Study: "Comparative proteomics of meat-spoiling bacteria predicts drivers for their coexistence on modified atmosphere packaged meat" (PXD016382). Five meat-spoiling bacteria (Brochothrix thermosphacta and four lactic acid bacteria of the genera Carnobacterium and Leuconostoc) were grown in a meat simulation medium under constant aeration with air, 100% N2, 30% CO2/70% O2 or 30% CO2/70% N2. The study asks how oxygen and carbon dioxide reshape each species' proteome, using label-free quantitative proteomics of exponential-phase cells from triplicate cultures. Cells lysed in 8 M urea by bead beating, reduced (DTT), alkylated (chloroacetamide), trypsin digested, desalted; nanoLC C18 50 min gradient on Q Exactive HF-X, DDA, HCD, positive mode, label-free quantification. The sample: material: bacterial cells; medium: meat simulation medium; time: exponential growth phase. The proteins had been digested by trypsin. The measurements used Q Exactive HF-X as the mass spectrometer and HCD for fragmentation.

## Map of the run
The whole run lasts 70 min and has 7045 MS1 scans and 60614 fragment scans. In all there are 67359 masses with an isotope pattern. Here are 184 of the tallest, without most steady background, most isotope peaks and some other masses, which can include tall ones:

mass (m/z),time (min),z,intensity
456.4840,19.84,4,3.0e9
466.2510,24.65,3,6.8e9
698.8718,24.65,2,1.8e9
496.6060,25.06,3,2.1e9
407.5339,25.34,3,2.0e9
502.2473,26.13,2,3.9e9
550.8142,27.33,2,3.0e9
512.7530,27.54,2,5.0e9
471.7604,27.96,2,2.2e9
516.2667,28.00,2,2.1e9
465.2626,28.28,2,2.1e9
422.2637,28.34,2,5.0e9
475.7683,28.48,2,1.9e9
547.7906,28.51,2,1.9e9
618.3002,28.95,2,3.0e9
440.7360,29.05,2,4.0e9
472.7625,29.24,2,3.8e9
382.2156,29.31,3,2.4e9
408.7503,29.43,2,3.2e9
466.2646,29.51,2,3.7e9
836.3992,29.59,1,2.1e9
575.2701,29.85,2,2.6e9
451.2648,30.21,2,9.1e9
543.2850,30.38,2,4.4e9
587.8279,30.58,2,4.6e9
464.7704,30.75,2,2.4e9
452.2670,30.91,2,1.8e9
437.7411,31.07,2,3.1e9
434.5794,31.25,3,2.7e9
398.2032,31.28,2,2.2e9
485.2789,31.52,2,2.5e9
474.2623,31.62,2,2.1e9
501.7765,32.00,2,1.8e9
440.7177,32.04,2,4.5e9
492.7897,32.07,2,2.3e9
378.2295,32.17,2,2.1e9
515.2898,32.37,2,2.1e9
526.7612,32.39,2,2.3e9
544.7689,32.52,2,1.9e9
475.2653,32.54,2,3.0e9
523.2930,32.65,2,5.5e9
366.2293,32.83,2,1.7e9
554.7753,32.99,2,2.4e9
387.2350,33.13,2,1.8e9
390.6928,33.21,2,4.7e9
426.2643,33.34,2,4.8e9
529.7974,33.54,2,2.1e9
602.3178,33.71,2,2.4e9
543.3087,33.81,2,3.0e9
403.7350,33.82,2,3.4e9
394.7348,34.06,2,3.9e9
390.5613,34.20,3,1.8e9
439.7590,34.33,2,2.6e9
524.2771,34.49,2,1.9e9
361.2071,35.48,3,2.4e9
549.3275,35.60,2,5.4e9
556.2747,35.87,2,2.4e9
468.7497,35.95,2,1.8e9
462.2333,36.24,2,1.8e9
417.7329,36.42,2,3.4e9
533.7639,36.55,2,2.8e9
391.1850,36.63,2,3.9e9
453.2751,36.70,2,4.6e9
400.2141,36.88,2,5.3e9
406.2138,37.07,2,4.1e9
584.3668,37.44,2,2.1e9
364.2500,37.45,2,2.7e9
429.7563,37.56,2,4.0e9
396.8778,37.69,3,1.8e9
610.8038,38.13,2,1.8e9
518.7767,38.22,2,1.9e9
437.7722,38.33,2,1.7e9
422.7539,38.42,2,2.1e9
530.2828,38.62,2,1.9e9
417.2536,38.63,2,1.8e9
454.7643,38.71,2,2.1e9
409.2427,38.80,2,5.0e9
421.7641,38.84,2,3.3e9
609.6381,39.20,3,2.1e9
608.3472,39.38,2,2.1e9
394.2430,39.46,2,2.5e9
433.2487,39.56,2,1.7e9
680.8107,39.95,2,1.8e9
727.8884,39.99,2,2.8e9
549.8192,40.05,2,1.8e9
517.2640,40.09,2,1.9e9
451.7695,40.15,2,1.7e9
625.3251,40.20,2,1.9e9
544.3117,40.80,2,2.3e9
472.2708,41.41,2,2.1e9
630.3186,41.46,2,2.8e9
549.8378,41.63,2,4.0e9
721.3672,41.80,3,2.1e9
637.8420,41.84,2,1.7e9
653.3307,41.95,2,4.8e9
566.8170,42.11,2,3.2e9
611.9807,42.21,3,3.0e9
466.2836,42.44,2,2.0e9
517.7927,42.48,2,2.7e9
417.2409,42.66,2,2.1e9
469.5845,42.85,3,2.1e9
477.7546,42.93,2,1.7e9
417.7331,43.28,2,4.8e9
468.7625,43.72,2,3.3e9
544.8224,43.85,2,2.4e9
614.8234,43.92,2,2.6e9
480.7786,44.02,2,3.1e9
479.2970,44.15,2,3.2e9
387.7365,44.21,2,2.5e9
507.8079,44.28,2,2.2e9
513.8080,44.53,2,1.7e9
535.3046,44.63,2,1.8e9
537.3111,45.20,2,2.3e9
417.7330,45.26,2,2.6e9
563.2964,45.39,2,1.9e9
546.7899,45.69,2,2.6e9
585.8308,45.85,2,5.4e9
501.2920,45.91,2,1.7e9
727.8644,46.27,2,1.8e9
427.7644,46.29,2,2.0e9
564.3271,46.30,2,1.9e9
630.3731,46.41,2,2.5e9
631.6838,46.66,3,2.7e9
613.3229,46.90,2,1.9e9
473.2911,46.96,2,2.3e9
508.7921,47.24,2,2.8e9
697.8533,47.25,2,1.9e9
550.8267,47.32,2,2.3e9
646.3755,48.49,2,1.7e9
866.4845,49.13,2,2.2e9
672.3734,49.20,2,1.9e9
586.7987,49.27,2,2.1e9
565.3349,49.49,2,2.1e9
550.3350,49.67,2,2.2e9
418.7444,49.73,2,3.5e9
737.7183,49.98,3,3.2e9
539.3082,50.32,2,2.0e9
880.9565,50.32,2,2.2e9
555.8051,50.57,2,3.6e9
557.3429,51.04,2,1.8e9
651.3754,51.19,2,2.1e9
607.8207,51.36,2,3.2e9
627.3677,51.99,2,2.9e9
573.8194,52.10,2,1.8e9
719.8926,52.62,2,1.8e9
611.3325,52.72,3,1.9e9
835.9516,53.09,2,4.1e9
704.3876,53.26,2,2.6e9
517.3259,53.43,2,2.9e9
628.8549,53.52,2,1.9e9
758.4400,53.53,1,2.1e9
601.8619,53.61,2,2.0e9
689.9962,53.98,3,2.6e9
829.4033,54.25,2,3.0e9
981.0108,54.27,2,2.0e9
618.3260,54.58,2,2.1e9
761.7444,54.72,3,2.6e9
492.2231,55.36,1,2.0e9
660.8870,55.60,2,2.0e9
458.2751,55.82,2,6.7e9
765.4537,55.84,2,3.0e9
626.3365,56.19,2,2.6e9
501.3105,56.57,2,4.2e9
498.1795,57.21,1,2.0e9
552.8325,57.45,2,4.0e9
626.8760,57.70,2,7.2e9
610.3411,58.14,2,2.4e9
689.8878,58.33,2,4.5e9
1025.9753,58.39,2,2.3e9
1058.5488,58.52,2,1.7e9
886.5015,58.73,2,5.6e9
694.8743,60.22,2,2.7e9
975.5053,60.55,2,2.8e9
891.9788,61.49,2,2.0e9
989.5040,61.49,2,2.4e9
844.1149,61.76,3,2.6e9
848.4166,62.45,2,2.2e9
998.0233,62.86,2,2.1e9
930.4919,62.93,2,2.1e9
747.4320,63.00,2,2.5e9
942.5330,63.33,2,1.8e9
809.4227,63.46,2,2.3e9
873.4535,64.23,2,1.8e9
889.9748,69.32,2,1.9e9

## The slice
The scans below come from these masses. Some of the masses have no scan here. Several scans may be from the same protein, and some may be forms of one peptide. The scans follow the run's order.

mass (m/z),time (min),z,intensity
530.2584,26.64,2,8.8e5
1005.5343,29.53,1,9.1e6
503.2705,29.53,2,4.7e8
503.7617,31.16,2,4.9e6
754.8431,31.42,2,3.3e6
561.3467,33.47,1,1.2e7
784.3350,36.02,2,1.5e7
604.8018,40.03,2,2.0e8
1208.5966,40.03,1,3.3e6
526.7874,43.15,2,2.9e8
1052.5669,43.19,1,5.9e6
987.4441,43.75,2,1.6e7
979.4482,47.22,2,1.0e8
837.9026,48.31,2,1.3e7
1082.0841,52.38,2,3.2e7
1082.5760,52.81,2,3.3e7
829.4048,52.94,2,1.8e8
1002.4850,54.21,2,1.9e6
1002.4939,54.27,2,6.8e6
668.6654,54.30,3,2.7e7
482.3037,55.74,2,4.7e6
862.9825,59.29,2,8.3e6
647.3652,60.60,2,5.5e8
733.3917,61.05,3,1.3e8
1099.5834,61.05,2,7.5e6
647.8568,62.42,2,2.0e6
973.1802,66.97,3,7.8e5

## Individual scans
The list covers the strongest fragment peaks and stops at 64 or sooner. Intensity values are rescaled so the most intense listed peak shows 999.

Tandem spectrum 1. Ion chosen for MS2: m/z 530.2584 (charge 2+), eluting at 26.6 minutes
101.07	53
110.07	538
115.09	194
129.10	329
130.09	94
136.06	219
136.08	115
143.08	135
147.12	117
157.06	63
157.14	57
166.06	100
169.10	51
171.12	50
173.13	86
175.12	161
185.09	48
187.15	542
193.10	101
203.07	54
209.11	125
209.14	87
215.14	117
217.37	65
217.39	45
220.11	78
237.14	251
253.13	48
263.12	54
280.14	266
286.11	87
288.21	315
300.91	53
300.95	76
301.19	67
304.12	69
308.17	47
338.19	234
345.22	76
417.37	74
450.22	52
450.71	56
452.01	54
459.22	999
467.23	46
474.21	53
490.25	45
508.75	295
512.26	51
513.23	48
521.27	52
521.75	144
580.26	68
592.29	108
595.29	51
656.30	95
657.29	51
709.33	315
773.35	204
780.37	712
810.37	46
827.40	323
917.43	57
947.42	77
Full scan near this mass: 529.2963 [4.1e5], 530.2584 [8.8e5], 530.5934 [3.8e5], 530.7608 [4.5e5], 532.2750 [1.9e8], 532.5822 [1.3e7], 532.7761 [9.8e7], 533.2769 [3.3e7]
Peptide call: (+43.01)-VHANQEYR [0.90]
Peak identities:
101.07 → Imm-Q
110.07 → Imm-H
115.09 → a1
136.08 → Imm-Y
143.08 → b1
175.12 → y1
209.11 → internal HA
280.14 → b2
338.19 → y2
450.22 → y7-H2O++
450.71 → y7-NH3++
459.22 → y7++
467.23 → y3
521.75 → p-NH3++
595.29 → y4
709.33 → y5
780.37 → y6
917.43 → y7

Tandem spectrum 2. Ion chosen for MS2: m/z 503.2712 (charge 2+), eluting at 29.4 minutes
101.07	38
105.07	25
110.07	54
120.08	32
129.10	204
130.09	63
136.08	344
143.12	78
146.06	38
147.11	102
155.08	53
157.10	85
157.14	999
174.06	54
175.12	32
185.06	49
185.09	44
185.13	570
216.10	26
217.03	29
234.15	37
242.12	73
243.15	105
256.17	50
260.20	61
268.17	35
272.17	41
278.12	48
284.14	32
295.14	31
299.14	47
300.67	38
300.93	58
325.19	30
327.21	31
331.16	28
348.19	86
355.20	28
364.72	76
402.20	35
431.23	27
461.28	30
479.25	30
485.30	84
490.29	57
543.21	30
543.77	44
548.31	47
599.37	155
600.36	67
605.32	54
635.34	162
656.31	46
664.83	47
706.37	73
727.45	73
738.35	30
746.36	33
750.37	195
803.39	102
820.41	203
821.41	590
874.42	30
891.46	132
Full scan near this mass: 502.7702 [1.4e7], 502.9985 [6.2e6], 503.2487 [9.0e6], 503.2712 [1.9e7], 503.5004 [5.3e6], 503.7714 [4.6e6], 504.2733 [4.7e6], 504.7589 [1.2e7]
Peptide call: ALADSSLNSK [0.99]
Peak identities:
129.10 → y1-H2O
130.09 → y1-NH3
147.11 → y1
157.14 → a2
185.13 → b2
234.15 → y2
256.17 → b3
331.16 → y3-NH3
348.19 → y3
402.20 → y8-H2O++
461.28 → y4
548.31 → y5
635.34 → y6
750.37 → y7
803.39 → y8-H2O
821.41 → y8

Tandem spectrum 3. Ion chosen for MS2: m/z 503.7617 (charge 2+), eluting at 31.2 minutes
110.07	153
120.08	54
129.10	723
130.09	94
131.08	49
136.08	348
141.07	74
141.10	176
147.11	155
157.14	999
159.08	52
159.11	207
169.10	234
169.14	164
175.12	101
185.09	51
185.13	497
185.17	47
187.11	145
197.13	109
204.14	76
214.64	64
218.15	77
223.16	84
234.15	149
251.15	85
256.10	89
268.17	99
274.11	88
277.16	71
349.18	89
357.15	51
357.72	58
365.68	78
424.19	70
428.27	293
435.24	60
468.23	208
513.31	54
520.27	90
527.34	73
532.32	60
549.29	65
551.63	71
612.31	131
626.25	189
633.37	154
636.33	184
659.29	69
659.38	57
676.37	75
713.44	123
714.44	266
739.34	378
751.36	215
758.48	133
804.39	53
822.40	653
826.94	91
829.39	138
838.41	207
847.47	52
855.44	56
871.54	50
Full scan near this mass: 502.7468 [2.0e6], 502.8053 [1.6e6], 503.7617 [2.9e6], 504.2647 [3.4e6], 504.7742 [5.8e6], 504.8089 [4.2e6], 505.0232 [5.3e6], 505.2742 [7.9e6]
Relative to scan 2, this peptide measures about 0.98 Da heavier. Recurring here: that scan's b2, y1 and y2. Shifted by that mass: scan 2's y3 to 349.18, y5 to 549.29, y6 to 636.33, y7 to 751.36, y8 to 822.40.
Peptide call: ALADSSLN(+0.98)SK [0.99]
Peak identities:
129.10 → y1-H2O
130.09 → y1-NH3
147.11 → y1
157.14 → a2
185.13 → b2
234.15 → y2
256.10 → internal ADS-H2O
274.11 → internal ADS
349.18 → y3
549.29 → y5
636.33 → y6
751.36 → y7
822.40 → y8

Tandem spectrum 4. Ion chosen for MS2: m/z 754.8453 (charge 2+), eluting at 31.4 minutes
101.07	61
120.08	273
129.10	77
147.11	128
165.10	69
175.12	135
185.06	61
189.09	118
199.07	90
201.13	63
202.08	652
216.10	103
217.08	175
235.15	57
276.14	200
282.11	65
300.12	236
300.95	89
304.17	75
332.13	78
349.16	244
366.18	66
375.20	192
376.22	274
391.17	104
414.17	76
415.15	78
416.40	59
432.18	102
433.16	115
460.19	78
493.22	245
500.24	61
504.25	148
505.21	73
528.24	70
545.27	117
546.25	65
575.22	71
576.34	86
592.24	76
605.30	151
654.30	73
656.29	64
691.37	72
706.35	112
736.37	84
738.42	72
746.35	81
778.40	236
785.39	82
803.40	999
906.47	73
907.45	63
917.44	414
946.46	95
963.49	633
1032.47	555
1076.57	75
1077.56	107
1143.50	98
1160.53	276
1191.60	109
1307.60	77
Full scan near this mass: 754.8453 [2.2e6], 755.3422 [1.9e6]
Peptide call: SNFQDNPTTEAER [0.99]
Peak identities:
101.07 → Imm-Q
120.08 → Imm-F
175.12 → y1
185.06 → b2-NH3
202.08 → b2
276.14 → internal FQ
304.17 → y2
332.13 → b3-NH3
349.16 → b3
375.20 → y3
391.17 → internal FQD
460.19 → b4-NH3
500.24 → internal PTTEA
504.25 → y4
505.21 → internal NFQD
575.22 → b5-NH3
592.24 → b5
605.30 → y5
654.30 → y11++
706.35 → y6
785.39 → y7-H2O
803.40 → y7
917.44 → y8
1032.47 → y9
1143.50 → y10-NH3
1160.53 → y10
1307.60 → y11

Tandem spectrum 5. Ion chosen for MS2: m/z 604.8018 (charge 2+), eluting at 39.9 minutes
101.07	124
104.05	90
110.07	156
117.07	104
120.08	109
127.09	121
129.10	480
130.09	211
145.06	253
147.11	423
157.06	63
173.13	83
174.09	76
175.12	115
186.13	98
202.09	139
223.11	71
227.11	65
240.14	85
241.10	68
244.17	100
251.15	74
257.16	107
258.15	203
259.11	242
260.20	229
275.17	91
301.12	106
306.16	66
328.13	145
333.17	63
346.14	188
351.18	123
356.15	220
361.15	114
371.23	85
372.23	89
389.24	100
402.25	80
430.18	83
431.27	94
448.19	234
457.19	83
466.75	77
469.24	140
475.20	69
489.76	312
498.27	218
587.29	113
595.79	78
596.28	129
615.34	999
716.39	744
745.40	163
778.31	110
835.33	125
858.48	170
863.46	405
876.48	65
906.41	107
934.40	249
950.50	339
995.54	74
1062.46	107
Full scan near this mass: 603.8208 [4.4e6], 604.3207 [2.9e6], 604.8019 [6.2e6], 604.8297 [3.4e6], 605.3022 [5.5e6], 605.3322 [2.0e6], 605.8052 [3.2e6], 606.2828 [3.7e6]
Peptide call: SGNSFTPEELK [0.99]
Peak identities:
117.07 → a2
120.08 → Imm-F
129.10 → y1-H2O
130.09 → y1-NH3
145.06 → b2
147.11 → y1
174.09 → internal NS-CO
202.09 → internal NS
227.11 → internal PE
241.10 → b3-H2O
259.11 → b3
260.20 → y2
328.13 → b4-H2O
346.14 → b4
356.15 → internal PEE
371.23 → y3-H2O
389.24 → y3
466.75 → y8-H2O++
469.24 → internal PEEL
475.20 → b5-H2O
595.79 → p-H2O++
615.34 → y5
716.39 → y6
863.46 → y7
950.50 → y8

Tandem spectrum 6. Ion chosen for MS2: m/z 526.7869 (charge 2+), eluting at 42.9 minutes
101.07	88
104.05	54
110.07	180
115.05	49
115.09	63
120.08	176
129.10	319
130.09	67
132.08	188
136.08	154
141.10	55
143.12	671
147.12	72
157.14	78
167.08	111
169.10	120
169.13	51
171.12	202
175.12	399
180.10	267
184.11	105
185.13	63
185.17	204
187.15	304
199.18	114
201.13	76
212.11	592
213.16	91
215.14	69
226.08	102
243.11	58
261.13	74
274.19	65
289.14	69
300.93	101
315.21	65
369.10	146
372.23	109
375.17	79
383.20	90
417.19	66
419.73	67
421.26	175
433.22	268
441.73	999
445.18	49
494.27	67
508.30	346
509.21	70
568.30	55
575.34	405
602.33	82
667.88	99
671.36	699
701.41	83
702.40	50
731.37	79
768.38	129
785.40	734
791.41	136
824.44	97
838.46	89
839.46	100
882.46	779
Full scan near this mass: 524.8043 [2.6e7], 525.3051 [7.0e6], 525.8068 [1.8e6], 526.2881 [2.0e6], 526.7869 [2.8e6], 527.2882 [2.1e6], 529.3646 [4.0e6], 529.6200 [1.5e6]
Peptide call: AVPNYSFVR [0.99]
Peak identities:
120.08 → Imm-F
136.08 → Imm-Y
143.12 → a2
171.12 → b2
175.12 → y1
184.11 → internal PN-CO
212.11 → internal PN
274.19 → y2
375.17 → internal PNY
421.26 → y3
433.22 → y7-NH3++
441.73 → y7++
508.30 → y4
671.36 → y5
768.38 → y6-NH3
785.40 → y6
882.46 → y7

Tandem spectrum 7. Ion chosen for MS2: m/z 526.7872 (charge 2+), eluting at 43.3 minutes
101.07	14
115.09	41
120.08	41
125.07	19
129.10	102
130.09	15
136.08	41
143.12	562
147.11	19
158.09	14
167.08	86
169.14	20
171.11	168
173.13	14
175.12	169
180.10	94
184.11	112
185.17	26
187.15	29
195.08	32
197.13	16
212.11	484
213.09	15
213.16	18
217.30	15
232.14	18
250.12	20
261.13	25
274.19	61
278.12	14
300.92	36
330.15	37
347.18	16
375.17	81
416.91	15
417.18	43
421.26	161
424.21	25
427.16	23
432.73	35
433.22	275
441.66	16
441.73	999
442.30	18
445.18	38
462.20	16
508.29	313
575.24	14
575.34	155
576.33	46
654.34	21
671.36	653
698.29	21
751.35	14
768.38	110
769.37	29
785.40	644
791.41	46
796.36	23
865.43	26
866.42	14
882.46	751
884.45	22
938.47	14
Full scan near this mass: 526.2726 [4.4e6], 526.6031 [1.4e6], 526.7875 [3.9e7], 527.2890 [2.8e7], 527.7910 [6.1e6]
The same precursor as scan 6 and at about the same time. Recurring here: that scan's y1, y2, y3, y4, y5, y6, y7 and y7++.
Peptide call: AVPNYSFVR [0.99]
Peak identities:
120.08 → Imm-F
136.08 → Imm-Y
143.12 → a2
158.09 → y1-NH3
169.14 → internal VP-CO
171.11 → b2
175.12 → y1
184.11 → internal PN-CO
197.13 → internal VP
212.11 → internal PN
250.12 → internal NY-CO
274.19 → y2
278.12 → internal NY
375.17 → internal PNY
421.26 → y3
432.73 → y7-H2O++
433.22 → y7-NH3++
441.73 → y7++
462.20 → internal PNYS
508.29 → y4
654.34 → y5-NH3
671.36 → y5
768.38 → y6-NH3
785.40 → y6
865.43 → y7-NH3
882.46 → y7

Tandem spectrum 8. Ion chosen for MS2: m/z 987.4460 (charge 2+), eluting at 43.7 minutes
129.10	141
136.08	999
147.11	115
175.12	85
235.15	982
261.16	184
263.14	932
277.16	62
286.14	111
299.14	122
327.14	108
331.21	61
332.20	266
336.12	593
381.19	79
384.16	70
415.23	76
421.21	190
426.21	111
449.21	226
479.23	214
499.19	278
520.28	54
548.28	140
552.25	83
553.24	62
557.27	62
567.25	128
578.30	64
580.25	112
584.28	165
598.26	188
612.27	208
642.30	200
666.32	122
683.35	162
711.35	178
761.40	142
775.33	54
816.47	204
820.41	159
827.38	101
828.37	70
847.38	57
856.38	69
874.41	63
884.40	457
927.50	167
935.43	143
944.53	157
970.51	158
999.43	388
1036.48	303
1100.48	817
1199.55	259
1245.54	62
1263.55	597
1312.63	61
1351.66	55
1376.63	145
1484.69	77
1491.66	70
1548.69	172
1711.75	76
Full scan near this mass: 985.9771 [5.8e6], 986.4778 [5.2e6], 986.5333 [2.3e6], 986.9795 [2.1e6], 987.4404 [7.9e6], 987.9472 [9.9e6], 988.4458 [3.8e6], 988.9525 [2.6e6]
Peptide call: VYYGDLYTDGGQYM(+15.99)ANK [0.99]
Peak identities:
129.10 → y1-H2O
136.08 → Imm-Y
147.11 → y1
235.15 → a2
261.16 → y2
263.14 → b2
277.16 → internal LY
286.14 → internal GDL
299.14 → internal YY-CO
327.14 → internal YY
332.20 → y3
336.12 → internal YGD
384.16 → internal YYG
415.23 → y4-CH4SO
426.21 → b3
449.21 → internal YGDL
479.23 → y4
499.19 → internal YYGD
578.30 → y5-CH4SO
580.25 → b5-H2O
598.26 → b5
642.30 → y5
683.35 → a6
711.35 → b6
820.41 → y8-CH4SO
827.38 → y7
856.38 → y15++
874.41 → b7
884.40 → y8
935.43 → y9-CH4SO
999.43 → y9
1036.48 → y10-CH4SO
1100.48 → y10
1199.55 → y11-CH4SO
1245.54 → y11-H2O
1263.55 → y11
1312.63 → y12-CH4SO
1376.63 → y12
1484.69 → y14-CH4SO
1491.66 → y13
1548.69 → y14
1711.75 → y15

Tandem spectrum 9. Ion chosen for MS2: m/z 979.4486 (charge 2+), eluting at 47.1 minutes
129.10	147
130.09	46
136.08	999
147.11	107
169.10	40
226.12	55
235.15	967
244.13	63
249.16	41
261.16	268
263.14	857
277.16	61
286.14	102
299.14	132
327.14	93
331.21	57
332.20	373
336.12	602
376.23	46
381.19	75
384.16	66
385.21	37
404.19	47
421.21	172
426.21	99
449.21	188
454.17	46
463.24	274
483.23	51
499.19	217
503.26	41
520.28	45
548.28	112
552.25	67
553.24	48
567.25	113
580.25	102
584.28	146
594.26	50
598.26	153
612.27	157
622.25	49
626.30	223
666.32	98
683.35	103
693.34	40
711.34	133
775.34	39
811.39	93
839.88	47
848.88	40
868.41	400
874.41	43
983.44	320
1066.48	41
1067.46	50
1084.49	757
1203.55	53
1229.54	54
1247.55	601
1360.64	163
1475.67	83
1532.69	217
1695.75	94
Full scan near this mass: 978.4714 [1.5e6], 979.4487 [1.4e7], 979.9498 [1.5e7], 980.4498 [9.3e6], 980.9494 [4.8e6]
Compared with scan 8, the neutral mass is about 15.99 Da lighter. Shared peaks include scan 8's b2, b3, b5, b6, b7, y1, y2 and y3. Moved by the same mass: that scan's y4 to 463.24, y5 to 626.30, y7 to 811.39, y8 to 868.41, y9 to 983.44.
Peptide call: VYYGDLYTDGGQYMANK [0.99]
Peak identities:
129.10 → y1-H2O
130.09 → y1-NH3
136.08 → Imm-Y
147.11 → y1
235.15 → a2
244.13 → y2-NH3
249.16 → internal LY-CO
261.16 → y2
263.14 → b2
277.16 → internal LY
286.14 → internal GDL
299.14 → internal YY-CO
327.14 → internal YY
332.20 → y3
336.12 → internal YGD
384.16 → internal YYG
426.21 → b3
449.21 → internal YGDL
463.24 → y4
483.23 → b4
499.19 → internal YYGD
580.25 → b5-H2O
598.26 → b5
626.30 → y5
683.35 → a6
693.34 → b6-H2O
711.34 → b6
811.39 → y7
868.41 → y8
874.41 → b7
983.44 → y9
1066.48 → y10-H2O
1067.46 → y10-NH3
1084.49 → y10
1229.54 → y11-H2O
1247.55 → y11
1360.64 → y12
1475.67 → y13
1532.69 → y14
1695.75 → y15

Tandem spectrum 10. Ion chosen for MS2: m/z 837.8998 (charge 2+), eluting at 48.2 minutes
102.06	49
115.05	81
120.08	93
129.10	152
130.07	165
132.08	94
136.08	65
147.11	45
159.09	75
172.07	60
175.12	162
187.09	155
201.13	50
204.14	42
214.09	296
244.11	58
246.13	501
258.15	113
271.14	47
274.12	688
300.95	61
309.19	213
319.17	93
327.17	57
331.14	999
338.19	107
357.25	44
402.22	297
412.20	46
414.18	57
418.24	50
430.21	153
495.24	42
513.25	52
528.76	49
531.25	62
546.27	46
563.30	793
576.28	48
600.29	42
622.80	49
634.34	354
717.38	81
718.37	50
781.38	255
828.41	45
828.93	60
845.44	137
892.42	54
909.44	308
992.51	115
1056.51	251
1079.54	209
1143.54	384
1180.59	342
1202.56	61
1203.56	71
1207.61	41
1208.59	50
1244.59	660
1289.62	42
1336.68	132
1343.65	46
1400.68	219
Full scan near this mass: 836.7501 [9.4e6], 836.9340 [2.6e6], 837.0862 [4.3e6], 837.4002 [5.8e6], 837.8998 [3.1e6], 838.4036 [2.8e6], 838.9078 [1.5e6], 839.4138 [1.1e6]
Peptide call: SWGVTSFQM(+15.99)APQYR via the M+1 peak [0.99]
Peak identities:
120.08 → Imm-F
136.08 → Imm-Y
159.09 → Imm-W
175.12 → y1
201.13 → internal VT
244.11 → internal WG
246.13 → a2
258.15 → internal GVT
274.12 → b2
331.14 → b3
338.19 → y2
402.22 → a4
412.20 → b4-H2O
430.21 → b4
513.25 → b5-H2O
528.76 → y8++
546.27 → y4-NH3
563.30 → y4
600.29 → b6-H2O
622.80 → y10++
634.34 → y5
717.38 → y6-CH4SO
781.38 → y6
845.44 → y7-CH4SO
909.44 → y7
992.51 → y8-CH4SO
1056.51 → y8
1079.54 → y9-CH4SO
1143.54 → y9
1180.59 → y10-CH4SO
1244.59 → y10
1336.68 → y12-CH4SO
1343.65 → y11
1400.68 → y12

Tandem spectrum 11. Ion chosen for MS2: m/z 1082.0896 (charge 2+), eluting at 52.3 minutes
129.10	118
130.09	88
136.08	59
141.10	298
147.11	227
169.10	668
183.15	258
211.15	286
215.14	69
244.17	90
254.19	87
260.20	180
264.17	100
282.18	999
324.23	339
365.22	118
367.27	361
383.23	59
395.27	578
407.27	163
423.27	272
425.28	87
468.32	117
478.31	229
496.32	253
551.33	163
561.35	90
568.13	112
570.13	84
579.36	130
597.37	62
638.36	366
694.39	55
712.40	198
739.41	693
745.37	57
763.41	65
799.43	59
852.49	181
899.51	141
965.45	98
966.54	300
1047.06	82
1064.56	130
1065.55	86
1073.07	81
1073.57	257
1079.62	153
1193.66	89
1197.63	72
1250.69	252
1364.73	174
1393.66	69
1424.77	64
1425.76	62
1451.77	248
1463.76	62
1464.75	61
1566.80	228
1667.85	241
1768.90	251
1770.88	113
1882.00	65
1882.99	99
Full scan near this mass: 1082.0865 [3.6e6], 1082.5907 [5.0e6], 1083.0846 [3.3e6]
Peptide call: APILTTDSNGNLNITSQYIK [0.90]
Peak identities:
129.10 → y1-H2O
130.09 → y1-NH3
136.08 → Imm-Y
141.10 → a2
147.11 → y1
169.10 → b2
183.15 → internal PI-CO
211.15 → internal PI
215.14 → internal LT
254.19 → a3
260.20 → y2
264.17 → b3-H2O
282.18 → b3
324.23 → internal PIL
367.27 → a4
395.27 → b4
423.27 → y3
425.28 → internal PILT
468.32 → a5
478.31 → b5-H2O
496.32 → b5
551.33 → y4
579.36 → b6-H2O
597.37 → b6
638.36 → y5
694.39 → b7-H2O
712.40 → b7
739.41 → y6
799.43 → b8
852.49 → y7
966.54 → y8
1073.07 → p-H2O++
1073.57 → p-NH3++
1079.62 → y9
1193.66 → y10
1197.63 → b12
1250.69 → y11
1364.73 → y12
1451.77 → y13
1566.80 → y14
1667.85 → y15
1768.90 → y16

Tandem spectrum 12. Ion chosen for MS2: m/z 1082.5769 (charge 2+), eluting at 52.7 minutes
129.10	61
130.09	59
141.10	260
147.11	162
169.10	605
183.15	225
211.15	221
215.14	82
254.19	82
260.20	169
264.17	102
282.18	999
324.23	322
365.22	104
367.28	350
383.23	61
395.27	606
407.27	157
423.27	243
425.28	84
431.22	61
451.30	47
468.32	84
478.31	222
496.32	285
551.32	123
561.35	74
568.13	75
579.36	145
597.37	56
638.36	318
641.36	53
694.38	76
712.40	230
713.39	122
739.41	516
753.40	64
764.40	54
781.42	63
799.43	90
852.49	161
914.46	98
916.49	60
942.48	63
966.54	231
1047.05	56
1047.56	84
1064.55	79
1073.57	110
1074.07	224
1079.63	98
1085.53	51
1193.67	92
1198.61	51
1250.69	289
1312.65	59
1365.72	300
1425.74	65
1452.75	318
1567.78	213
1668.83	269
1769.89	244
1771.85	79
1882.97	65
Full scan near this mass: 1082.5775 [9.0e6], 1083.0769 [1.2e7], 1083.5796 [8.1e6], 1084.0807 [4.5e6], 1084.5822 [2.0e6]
Compared with scan 11, the neutral mass is about 0.97 Da heavier. The peaks in common include that scan's y4, y5, y6, y7, y8, y9, y10 and y11. Moved by the same mass: that scan's b12 to 1198.61, y12 to 1365.72, y13 to 1452.75, y14 to 1567.78, y15 to 1668.83.
Peptide call: APILTTDSN(+0.98)GNLNITSQYIK [0.99]
Peak identities:
129.10 → y1-H2O
130.09 → y1-NH3
141.10 → a2
147.11 → y1
169.10 → b2
183.15 → internal PI-CO
211.15 → internal PI
215.14 → internal LT
254.19 → a3
260.20 → y2
264.17 → b3-H2O
282.18 → b3
324.23 → internal PIL
367.28 → a4
395.27 → b4
423.27 → y3
425.28 → internal PILT
431.22 → internal LTTD
468.32 → a5
478.31 → b5-H2O
496.32 → b5
551.32 → y4
579.36 → b6-H2O
597.37 → b6
638.36 → y5
641.36 → internal PILTTD
694.38 → b7-H2O
712.40 → b7
739.41 → y6
781.42 → b8-H2O
799.43 → b8
852.49 → y7
914.46 → b9
966.54 → y8
1047.05 → y19++
1047.56 → y19++ isotope
1073.57 → p-H2O++
1074.07 → p-NH3++
1079.63 → y9
1085.53 → b11
1193.67 → y10
1198.61 → b12
1250.69 → y11
1312.65 → b13
1365.72 → y12
1425.74 → b14
1452.75 → y13
1567.78 → y14
1668.83 → y15
1769.89 → y16
1882.97 → y17

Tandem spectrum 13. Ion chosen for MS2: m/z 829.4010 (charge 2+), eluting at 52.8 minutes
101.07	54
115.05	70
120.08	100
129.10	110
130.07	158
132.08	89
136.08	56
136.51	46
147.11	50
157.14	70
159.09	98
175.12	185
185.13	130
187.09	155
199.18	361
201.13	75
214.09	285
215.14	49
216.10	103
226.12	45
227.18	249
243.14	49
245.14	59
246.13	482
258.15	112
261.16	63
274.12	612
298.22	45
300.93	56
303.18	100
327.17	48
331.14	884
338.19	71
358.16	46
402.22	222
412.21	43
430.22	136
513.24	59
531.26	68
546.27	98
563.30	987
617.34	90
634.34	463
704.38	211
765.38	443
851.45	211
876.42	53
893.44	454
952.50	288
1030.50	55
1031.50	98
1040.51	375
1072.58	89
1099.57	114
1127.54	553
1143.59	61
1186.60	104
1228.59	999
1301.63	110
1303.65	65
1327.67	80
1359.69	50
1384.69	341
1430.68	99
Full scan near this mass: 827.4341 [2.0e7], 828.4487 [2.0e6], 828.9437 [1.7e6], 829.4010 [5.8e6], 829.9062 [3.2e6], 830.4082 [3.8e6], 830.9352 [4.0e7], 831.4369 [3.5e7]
Peptide call: SWGVTSFQMAPQYR [0.99]
Peak identities:
101.07 → Imm-Q
120.08 → Imm-F
136.08 → Imm-Y
159.09 → Imm-W
175.12 → y1
201.13 → internal VT
226.12 → internal PQ
246.13 → a2
258.15 → internal GVT
274.12 → b2
331.14 → b3
338.19 → y2
402.22 → a4
412.21 → b4-H2O
430.22 → b4
531.26 → b5
546.27 → y4-NH3
563.30 → y4
634.34 → y5
765.38 → y6
876.42 → y7-NH3
893.44 → y7
1040.51 → y8
1127.54 → y9
1228.59 → y10
1327.67 → y11
1384.69 → y12
Another precursor seems to contribute: LLEDSFTFSSQVGAR [z=2] - b2 227.18, y3 303.18, y6 617.34, y7 704.38, y8 851.45, y9 952.50, y10 1099.57, y11 1186.60, y12 1301.63, y13 1430.68

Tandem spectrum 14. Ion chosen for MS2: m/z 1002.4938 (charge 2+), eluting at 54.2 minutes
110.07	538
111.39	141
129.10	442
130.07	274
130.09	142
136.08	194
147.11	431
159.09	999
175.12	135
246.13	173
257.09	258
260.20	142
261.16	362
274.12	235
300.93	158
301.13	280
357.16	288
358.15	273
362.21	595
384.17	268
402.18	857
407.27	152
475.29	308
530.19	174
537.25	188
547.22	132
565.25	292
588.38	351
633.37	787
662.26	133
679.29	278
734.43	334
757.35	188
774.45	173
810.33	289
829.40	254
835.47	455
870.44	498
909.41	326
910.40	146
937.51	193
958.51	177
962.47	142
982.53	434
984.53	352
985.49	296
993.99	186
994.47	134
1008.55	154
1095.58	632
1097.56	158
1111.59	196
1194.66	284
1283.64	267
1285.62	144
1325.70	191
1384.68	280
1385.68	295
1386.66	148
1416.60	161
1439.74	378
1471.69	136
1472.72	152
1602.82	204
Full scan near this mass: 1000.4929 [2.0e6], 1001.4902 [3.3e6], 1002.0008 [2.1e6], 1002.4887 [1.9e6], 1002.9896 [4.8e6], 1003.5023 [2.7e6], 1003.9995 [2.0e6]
Peptide call: YTHYNMVSAYADLLTNK [0.99]
Peak identities:
110.07 → Imm-H
129.10 → y1-H2O
130.09 → y1-NH3
136.08 → Imm-Y
147.11 → y1
261.16 → y2
301.13 → internal HY
362.21 → y3
384.17 → b3-H2O
402.18 → b3
475.29 → y4
537.25 → a4
565.25 → b4
588.38 → y5
662.26 → b5-NH3
679.29 → b5
774.45 → y7
810.33 → b6
870.44 → y15++
909.41 → b7
937.51 → y8
993.99 → p-NH3++
1008.55 → y9
1095.58 → y10
1194.66 → y11
1325.70 → y12
1416.60 → b12
1439.74 → y13
1602.82 → y14

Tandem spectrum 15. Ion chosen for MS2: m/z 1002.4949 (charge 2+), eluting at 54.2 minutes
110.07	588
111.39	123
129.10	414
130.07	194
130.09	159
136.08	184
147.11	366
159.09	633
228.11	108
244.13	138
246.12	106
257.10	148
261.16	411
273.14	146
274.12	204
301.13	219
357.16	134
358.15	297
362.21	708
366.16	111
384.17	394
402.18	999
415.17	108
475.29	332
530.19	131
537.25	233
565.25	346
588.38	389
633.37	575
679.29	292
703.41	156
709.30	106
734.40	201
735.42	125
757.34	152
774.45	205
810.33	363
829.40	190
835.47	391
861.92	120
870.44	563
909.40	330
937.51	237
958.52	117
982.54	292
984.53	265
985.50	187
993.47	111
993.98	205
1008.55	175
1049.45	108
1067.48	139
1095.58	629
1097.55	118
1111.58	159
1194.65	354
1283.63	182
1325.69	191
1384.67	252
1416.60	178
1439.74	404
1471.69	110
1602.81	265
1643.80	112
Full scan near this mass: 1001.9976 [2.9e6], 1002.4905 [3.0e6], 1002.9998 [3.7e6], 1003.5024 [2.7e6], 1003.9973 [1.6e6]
The same precursor as scan 14 and at about the same time. Shared peaks include scan 14's y8, y9, y10, y11, y12, y13, y14 and y15++.
Peptide call: YTHYNMVSAYADLLTNK [0.99]
Peak identities:
110.07 → Imm-H
129.10 → y1-H2O
130.09 → y1-NH3
136.08 → Imm-Y
147.11 → y1
244.13 → y2-NH3
261.16 → y2
273.14 → internal HY-CO
301.13 → internal HY
362.21 → y3
384.17 → b3-H2O
402.18 → b3
415.17 → internal HYN
475.29 → y4
537.25 → a4
565.25 → b4
588.38 → y5
679.29 → b5
703.41 → y6
774.45 → y7
810.33 → b6
861.92 → y15-NH3++
870.44 → y15++
909.40 → b7
937.51 → y8
993.98 → p-NH3++
1008.55 → y9
1067.48 → b9
1095.58 → y10
1194.65 → y11
1325.69 → y12
1416.60 → b12
1439.74 → y13
1602.81 → y14

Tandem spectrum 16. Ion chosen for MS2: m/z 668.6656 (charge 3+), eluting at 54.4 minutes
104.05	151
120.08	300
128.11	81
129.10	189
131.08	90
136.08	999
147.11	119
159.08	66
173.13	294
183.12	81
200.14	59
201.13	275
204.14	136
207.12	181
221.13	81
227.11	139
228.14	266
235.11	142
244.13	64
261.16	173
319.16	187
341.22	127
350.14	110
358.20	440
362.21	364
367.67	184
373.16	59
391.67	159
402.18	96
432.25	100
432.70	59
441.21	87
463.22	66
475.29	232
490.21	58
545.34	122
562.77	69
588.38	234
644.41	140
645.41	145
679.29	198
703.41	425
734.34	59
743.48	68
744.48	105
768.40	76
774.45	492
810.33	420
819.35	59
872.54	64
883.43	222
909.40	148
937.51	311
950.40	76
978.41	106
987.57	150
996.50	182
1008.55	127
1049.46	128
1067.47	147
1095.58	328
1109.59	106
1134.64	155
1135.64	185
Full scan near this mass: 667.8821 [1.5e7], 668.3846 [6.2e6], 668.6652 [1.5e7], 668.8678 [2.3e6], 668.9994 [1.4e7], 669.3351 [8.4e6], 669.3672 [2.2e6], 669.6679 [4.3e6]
Same neutral mass as scan 15, at another charge and at about the same time. The peaks in common include that scan's y3, y4, y5, y6, y7, y8, y9 and y10.
Peptide call: YTHYNMVSAYADLLTNK [0.99]
Peak identities:
104.05 → Imm-M
129.10 → y1-H2O
131.08 → y2++
136.08 → Imm-Y
147.11 → y1
159.08 → internal SA
207.12 → internal AY-CO
235.11 → internal AY
244.13 → y2-NH3
261.16 → y2
350.14 → internal YAD
362.21 → y3
402.18 → b3
475.29 → y4
490.21 → b8-NH3++
588.38 → y5
679.29 → b5
703.41 → y6
774.45 → y7
810.33 → b6
909.40 → b7
937.51 → y8
1008.55 → y9
1049.46 → b9-H2O
1067.47 → b9
1095.58 → y10
Another precursor seems to contribute: VTFDQVVLIDGK [z=2] - b2 201.13, y2 204.14, y3 319.16, y4 432.25, b4 463.22, y5 545.34, y6 644.41, y7 743.48

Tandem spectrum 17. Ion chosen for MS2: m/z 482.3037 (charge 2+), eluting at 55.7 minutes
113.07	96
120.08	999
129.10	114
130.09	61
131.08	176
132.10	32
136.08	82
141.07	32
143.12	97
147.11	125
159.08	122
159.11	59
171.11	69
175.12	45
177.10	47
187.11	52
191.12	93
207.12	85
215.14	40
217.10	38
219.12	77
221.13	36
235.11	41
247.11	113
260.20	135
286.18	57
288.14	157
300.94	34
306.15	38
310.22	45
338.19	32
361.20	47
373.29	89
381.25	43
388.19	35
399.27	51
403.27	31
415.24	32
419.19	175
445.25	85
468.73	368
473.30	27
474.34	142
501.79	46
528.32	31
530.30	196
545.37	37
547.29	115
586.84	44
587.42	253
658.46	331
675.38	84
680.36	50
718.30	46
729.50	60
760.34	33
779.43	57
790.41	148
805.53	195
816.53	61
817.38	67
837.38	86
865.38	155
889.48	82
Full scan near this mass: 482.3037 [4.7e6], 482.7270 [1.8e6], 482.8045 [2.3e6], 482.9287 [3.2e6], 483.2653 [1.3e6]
Peptide call: FSAITALLK [0.98]
Peak identities:
120.08 → Imm-F
129.10 → y1-H2O
130.09 → y1-NH3
147.11 → y1
207.12 → a2
217.10 → b2-H2O
235.11 → b2
260.20 → y2
286.18 → internal AIT
288.14 → b3-H2O
306.15 → b3
373.29 → y3
399.27 → internal ITAL
473.30 → p-H2O++
545.37 → y5
658.46 → y6
729.50 → y7
816.53 → y8

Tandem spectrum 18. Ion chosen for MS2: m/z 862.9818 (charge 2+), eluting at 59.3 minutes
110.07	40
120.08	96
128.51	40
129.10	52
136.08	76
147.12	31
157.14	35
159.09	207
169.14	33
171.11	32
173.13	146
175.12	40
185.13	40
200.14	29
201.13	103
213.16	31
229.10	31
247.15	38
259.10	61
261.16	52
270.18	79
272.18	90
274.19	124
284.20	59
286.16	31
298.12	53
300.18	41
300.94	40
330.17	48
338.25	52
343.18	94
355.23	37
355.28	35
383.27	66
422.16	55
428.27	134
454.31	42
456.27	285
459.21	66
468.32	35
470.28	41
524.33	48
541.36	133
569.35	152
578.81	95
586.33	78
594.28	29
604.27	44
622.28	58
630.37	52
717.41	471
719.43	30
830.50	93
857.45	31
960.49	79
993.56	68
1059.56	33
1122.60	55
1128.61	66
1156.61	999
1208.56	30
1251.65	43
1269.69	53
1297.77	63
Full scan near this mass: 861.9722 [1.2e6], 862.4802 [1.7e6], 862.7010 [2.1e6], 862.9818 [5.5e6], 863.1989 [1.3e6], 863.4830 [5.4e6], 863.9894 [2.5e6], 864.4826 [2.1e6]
Peptide call: LGVWIPVGASDLQDVR [0.99]
Peak identities:
159.09 → Imm-W
171.11 → b2
175.12 → y1
270.18 → b3
272.18 → internal WI-CO
274.19 → y2
286.16 → internal VW
300.18 → internal WI
343.18 → internal GVW
428.27 → a4
456.27 → b4
541.36 → a5
569.35 → b5
578.81 → y11++
630.37 → y5
960.49 → y9
1059.56 → y10
1156.61 → y11
1269.69 → y12

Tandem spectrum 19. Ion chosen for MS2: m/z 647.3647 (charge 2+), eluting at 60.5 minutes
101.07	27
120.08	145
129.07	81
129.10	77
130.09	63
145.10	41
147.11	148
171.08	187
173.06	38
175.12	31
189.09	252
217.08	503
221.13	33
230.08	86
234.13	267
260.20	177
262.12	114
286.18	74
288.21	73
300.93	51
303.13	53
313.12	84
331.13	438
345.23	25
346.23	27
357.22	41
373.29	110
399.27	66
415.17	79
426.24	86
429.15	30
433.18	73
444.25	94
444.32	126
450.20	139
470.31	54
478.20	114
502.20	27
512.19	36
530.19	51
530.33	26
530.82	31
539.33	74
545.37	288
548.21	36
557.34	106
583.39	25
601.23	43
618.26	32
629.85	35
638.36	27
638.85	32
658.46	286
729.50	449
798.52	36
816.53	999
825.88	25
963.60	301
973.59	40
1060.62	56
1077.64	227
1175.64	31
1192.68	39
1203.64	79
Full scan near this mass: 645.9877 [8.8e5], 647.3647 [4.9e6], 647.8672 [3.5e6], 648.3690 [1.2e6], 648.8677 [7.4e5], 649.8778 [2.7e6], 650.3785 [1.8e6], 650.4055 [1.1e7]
Against scan 17, the neutral mass is about 330.12 Da heavier. The peaks in common include that scan's y1, y2, y3, y5, y6, y7 and y8.
Peptide call: TDNFSAITALLK [0.99]
Peak identities:
120.08 → Imm-F
129.10 → y1-H2O
130.09 → y1-NH3
147.11 → y1
189.09 → a2
217.08 → b2
230.08 → internal DN
234.13 → internal NF-CO
260.20 → y2
262.12 → internal NF
286.18 → internal AIT
303.13 → a3
313.12 → b3-H2O
331.13 → b3
357.22 → internal AITA
373.29 → y3
399.27 → internal ITAL
444.32 → y4
450.20 → a4
478.20 → b4
530.33 → y10-H2O++
530.82 → y10-NH3++
539.33 → y10++
545.37 → y5
548.21 → b5-NH3
618.26 → b6-H2O
638.36 → p-H2O++
638.85 → p-NH3++
658.46 → y6
729.50 → y7
798.52 → y8-H2O
816.53 → y8
963.60 → y9
1060.62 → y10-NH3
1077.64 → y10
1175.64 → y11-NH3
1192.68 → y11

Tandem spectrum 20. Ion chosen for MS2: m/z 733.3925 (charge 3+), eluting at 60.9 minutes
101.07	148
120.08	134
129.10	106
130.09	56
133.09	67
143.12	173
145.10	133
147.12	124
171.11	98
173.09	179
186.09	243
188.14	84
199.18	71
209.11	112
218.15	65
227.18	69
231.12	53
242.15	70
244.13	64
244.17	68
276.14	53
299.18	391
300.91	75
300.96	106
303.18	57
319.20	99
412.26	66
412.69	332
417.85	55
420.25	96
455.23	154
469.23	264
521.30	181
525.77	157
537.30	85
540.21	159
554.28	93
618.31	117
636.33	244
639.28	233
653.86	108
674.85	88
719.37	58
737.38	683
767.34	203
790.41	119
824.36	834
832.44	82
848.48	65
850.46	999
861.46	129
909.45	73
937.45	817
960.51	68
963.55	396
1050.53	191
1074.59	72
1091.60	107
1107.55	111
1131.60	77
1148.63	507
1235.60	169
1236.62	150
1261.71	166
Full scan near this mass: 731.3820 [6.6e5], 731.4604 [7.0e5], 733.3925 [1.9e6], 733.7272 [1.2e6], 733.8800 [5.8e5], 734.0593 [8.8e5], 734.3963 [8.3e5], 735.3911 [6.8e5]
Peptide call: AHDSEVQGILGQILTDTTTAK [0.99]
Peak identities:
101.07 → Imm-Q
129.10 → y1-H2O
130.09 → y1-NH3
143.12 → internal GI-CO
145.10 → internal TA-CO
147.12 → y1
171.11 → internal GI
173.09 → internal TA
186.09 → internal QG
199.18 → internal IL-CO
209.11 → b2
218.15 → y2
227.18 → internal IL
242.15 → internal QI
299.18 → internal QGI
319.20 → y3
412.26 → internal QGIL
412.69 → b8++
420.25 → y4
469.23 → b9++
521.30 → y5
525.77 → b10++
537.30 → y10-H2O++
540.21 → b5
554.28 → b11++
618.31 → b12++
636.33 → y6
639.28 → b6
674.85 → b13++
719.37 → y7-H2O
737.38 → y7
767.34 → b7
824.36 → b8
832.44 → y8-H2O
850.46 → y8
909.45 → a9
937.45 → b9
963.55 → y9
1050.53 → b10
1074.59 → y10-NH3
1091.60 → y10
1107.55 → b11
1131.60 → y11-NH3
1148.63 → y11
1235.60 → b12
1261.71 → y12

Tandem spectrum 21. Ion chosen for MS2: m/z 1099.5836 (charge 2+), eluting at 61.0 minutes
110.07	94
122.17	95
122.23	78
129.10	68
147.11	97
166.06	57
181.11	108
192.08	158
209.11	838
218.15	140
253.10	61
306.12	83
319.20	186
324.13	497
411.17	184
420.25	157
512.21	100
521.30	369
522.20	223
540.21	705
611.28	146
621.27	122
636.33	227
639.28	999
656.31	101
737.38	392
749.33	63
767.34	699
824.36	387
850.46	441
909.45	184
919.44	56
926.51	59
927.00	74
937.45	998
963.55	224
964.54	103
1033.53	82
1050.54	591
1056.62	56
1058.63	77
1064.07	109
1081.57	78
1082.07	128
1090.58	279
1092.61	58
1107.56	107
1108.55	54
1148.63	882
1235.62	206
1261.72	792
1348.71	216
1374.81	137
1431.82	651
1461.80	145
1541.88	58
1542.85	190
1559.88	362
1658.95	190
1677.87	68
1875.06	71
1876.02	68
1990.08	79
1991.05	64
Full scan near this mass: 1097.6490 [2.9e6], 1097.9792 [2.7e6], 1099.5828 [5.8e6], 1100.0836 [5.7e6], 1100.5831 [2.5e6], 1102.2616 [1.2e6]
Same neutral mass as scan 20, at another charge and at about the same time. Shared peaks include that scan's y4, y5, y6, y7, y8, y9, y11 and y12.
Peptide call: AHDSEVQGILGQILTDTTTAK [0.99]
Peak identities:
110.07 → Imm-H
129.10 → y1-H2O
147.11 → y1
181.11 → a2
209.11 → b2
218.15 → y2
253.10 → internal HD
306.12 → b3-H2O
319.20 → y3
324.13 → b3
411.17 → b4
420.25 → y4
512.21 → a5
521.30 → y5
522.20 → b5-H2O
540.21 → b5
611.28 → a6
621.27 → b6-H2O
636.33 → y6
639.28 → b6
737.38 → y7
749.33 → b7-H2O
767.34 → b7
824.36 → b8
850.46 → y8
909.45 → a9
919.44 → b9-H2O
937.45 → b9
963.55 → y9
1050.54 → b10
1064.07 → y20++
1090.58 → p-H2O++
1107.56 → b11
1148.63 → y11
1235.62 → b12
1261.72 → y12
1348.71 → b13
1374.81 → y13
1431.82 → y14
1461.80 → b14
1541.88 → y15-H2O
1542.85 → y15-NH3
1559.88 → y15
1658.95 → y16
1677.87 → b16

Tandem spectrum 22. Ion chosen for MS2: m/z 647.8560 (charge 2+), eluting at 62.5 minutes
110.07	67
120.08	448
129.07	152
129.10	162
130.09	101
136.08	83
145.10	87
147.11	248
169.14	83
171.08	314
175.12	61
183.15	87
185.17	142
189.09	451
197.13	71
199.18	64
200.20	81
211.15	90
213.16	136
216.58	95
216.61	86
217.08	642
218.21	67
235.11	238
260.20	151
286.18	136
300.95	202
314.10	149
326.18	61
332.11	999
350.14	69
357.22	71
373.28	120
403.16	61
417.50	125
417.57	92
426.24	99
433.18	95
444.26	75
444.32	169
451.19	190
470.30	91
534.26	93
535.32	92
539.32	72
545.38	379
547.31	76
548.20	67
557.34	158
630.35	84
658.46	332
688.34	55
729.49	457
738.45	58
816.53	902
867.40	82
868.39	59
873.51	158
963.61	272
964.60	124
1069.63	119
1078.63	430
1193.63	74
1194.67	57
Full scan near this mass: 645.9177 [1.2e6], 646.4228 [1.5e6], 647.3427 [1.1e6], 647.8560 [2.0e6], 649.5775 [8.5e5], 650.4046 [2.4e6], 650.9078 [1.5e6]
Relative to scan 19, this peptide measures about 0.98 Da heavier. The peaks in common include scan 19's y2, y3, y4, y5, y6, y7, y8 and y9. Moved by the same mass: scan 19's b3 to 332.11, y10 to 1078.63.
Peptide call: TDN(+0.98)FSAITALLK [0.99]
Peak identities:
120.08 → Imm-F
129.10 → y1-H2O
130.09 → y1-NH3
147.11 → y1
189.09 → a2
217.08 → b2
235.11 → internal FS
260.20 → y2
286.18 → internal AIT
314.10 → b3-H2O
332.11 → b3
350.14 → internal N(+0.98)FS
357.22 → internal AITA
373.28 → y3
444.32 → y4
545.38 → y5
548.20 → b5-H2O
658.46 → y6
729.49 → y7
816.53 → y8
963.61 → y9
1078.63 → y10

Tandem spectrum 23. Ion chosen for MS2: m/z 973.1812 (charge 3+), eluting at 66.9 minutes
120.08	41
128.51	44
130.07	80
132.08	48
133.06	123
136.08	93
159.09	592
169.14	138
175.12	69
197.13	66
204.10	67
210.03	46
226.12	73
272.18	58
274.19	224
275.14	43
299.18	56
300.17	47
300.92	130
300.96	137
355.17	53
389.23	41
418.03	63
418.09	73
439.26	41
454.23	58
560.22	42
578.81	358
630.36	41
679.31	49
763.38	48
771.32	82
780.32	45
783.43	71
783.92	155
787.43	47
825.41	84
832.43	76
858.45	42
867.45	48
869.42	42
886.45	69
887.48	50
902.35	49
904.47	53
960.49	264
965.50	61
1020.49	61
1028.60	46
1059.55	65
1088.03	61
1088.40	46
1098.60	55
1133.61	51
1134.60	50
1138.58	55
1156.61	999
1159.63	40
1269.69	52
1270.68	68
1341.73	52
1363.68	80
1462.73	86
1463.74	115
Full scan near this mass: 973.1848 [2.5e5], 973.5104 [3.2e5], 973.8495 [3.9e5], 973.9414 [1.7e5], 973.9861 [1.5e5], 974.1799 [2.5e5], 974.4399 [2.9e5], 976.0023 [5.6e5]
Relative to scan 18, this peptide measures about 1192.57 Da heavier. The peaks in common include scan 18's y1, y2, y5, y9, y10, y11, y11++ and y12. Shifted by that mass: that scan's b2 to 1363.68 (b14 here), b3 to 1462.73 (b15 here).
Peptide call: GYGANNPLVSGYLGVWIPVGASDLQDVR [0.90]
Peak identities:
136.08 → Imm-Y
159.09 → Imm-W
169.14 → internal PV-CO
175.12 → y1
197.13 → internal PV
272.18 → internal WI-CO
274.19 → y2
300.17 → internal WI
560.22 → b6-NH3
578.81 → y11++
630.36 → y5
832.43 → y7
869.42 → b9-NH3
886.45 → b9
960.49 → y9
1059.55 → y10
1156.61 → y11
1269.69 → y12
1363.68 → b14
1462.73 → b15
1463.74 → b15 isotope

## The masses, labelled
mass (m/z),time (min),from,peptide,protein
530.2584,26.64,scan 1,(+43.01)-VHANQEYR,dextransucrase (A0ABS7V231)
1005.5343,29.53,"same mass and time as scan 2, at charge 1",ALADSSLNSK,dextransucrase (A0ABS7V231)
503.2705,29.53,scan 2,ALADSSLNSK,dextransucrase (A0ABS7V231)
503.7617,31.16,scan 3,ALADSSLN(+0.98)SK,dextransucrase (A0ABS7V231)
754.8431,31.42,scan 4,SNFQDNPTTEAER,dextransucrase (A0ABS7V231)
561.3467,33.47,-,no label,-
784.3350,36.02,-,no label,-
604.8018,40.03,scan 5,SGNSFTPEELK,dextransucrase (A0ABS7V231)
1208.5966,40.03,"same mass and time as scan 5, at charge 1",SGNSFTPEELK,dextransucrase (A0ABS7V231)
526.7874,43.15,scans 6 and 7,AVPNYSFVR,dextransucrase (A0ABS7V231)
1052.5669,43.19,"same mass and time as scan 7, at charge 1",AVPNYSFVR,dextransucrase (A0ABS7V231)
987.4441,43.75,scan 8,VYYGDLYTDGGQYM(+15.99)ANK,dextransucrase (A0ABS7V231)
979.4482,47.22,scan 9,VYYGDLYTDGGQYMANK,dextransucrase (A0ABS7V231)
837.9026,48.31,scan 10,SWGVTSFQM(+15.99)APQYR via the M+1 peak,dextransucrase (A0ABS7V231)
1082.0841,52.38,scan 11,APILTTDSNGNLNITSQYIK,dextransucrase (A0ABS7V231)
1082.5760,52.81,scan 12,APILTTDSN(+0.98)GNLNITSQYIK,dextransucrase (A0ABS7V231)
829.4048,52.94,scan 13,SWGVTSFQMAPQYR,dextransucrase (A0ABS7V231)
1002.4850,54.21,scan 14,YTHYNMVSAYADLLTNK,dextransucrase (A0ABS7V231)
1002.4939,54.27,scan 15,YTHYNMVSAYADLLTNK,dextransucrase (A0ABS7V231)
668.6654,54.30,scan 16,YTHYNMVSAYADLLTNK,dextransucrase (A0ABS7V231)
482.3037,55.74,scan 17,FSAITALLK,dextransucrase (A0ABS7V231)
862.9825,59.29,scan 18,LGVWIPVGASDLQDVR,dextransucrase (A0ABS7V231)
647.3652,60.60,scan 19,TDNFSAITALLK,dextransucrase (A0ABS7V231)
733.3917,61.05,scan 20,AHDSEVQGILGQILTDTTTAK,dextransucrase (A0ABS7V231)
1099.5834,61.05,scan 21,AHDSEVQGILGQILTDTTTAK,dextransucrase (A0ABS7V231)
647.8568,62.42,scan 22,TDN(+0.98)FSAITALLK,dextransucrase (A0ABS7V231)
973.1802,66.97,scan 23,GYGANNPLVSGYLGVWIPVGASDLQDVR,dextransucrase (A0ABS7V231)

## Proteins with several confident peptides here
- Scans 1, 2, 3, 4, 5, 6, 7, 8, 9, 10, 11, 12, 13, 14, 15, 16, 17, 18, 19, 20, 21, 22 and 23: 14 peptides of dextransucrase (KIJ07_01180, A0ABS7V231). These scans cover residues 618-658, 675-691, 697-725, 785-792, 819-866, 869-878, 901-913 and 927-940 of its 1870 residues.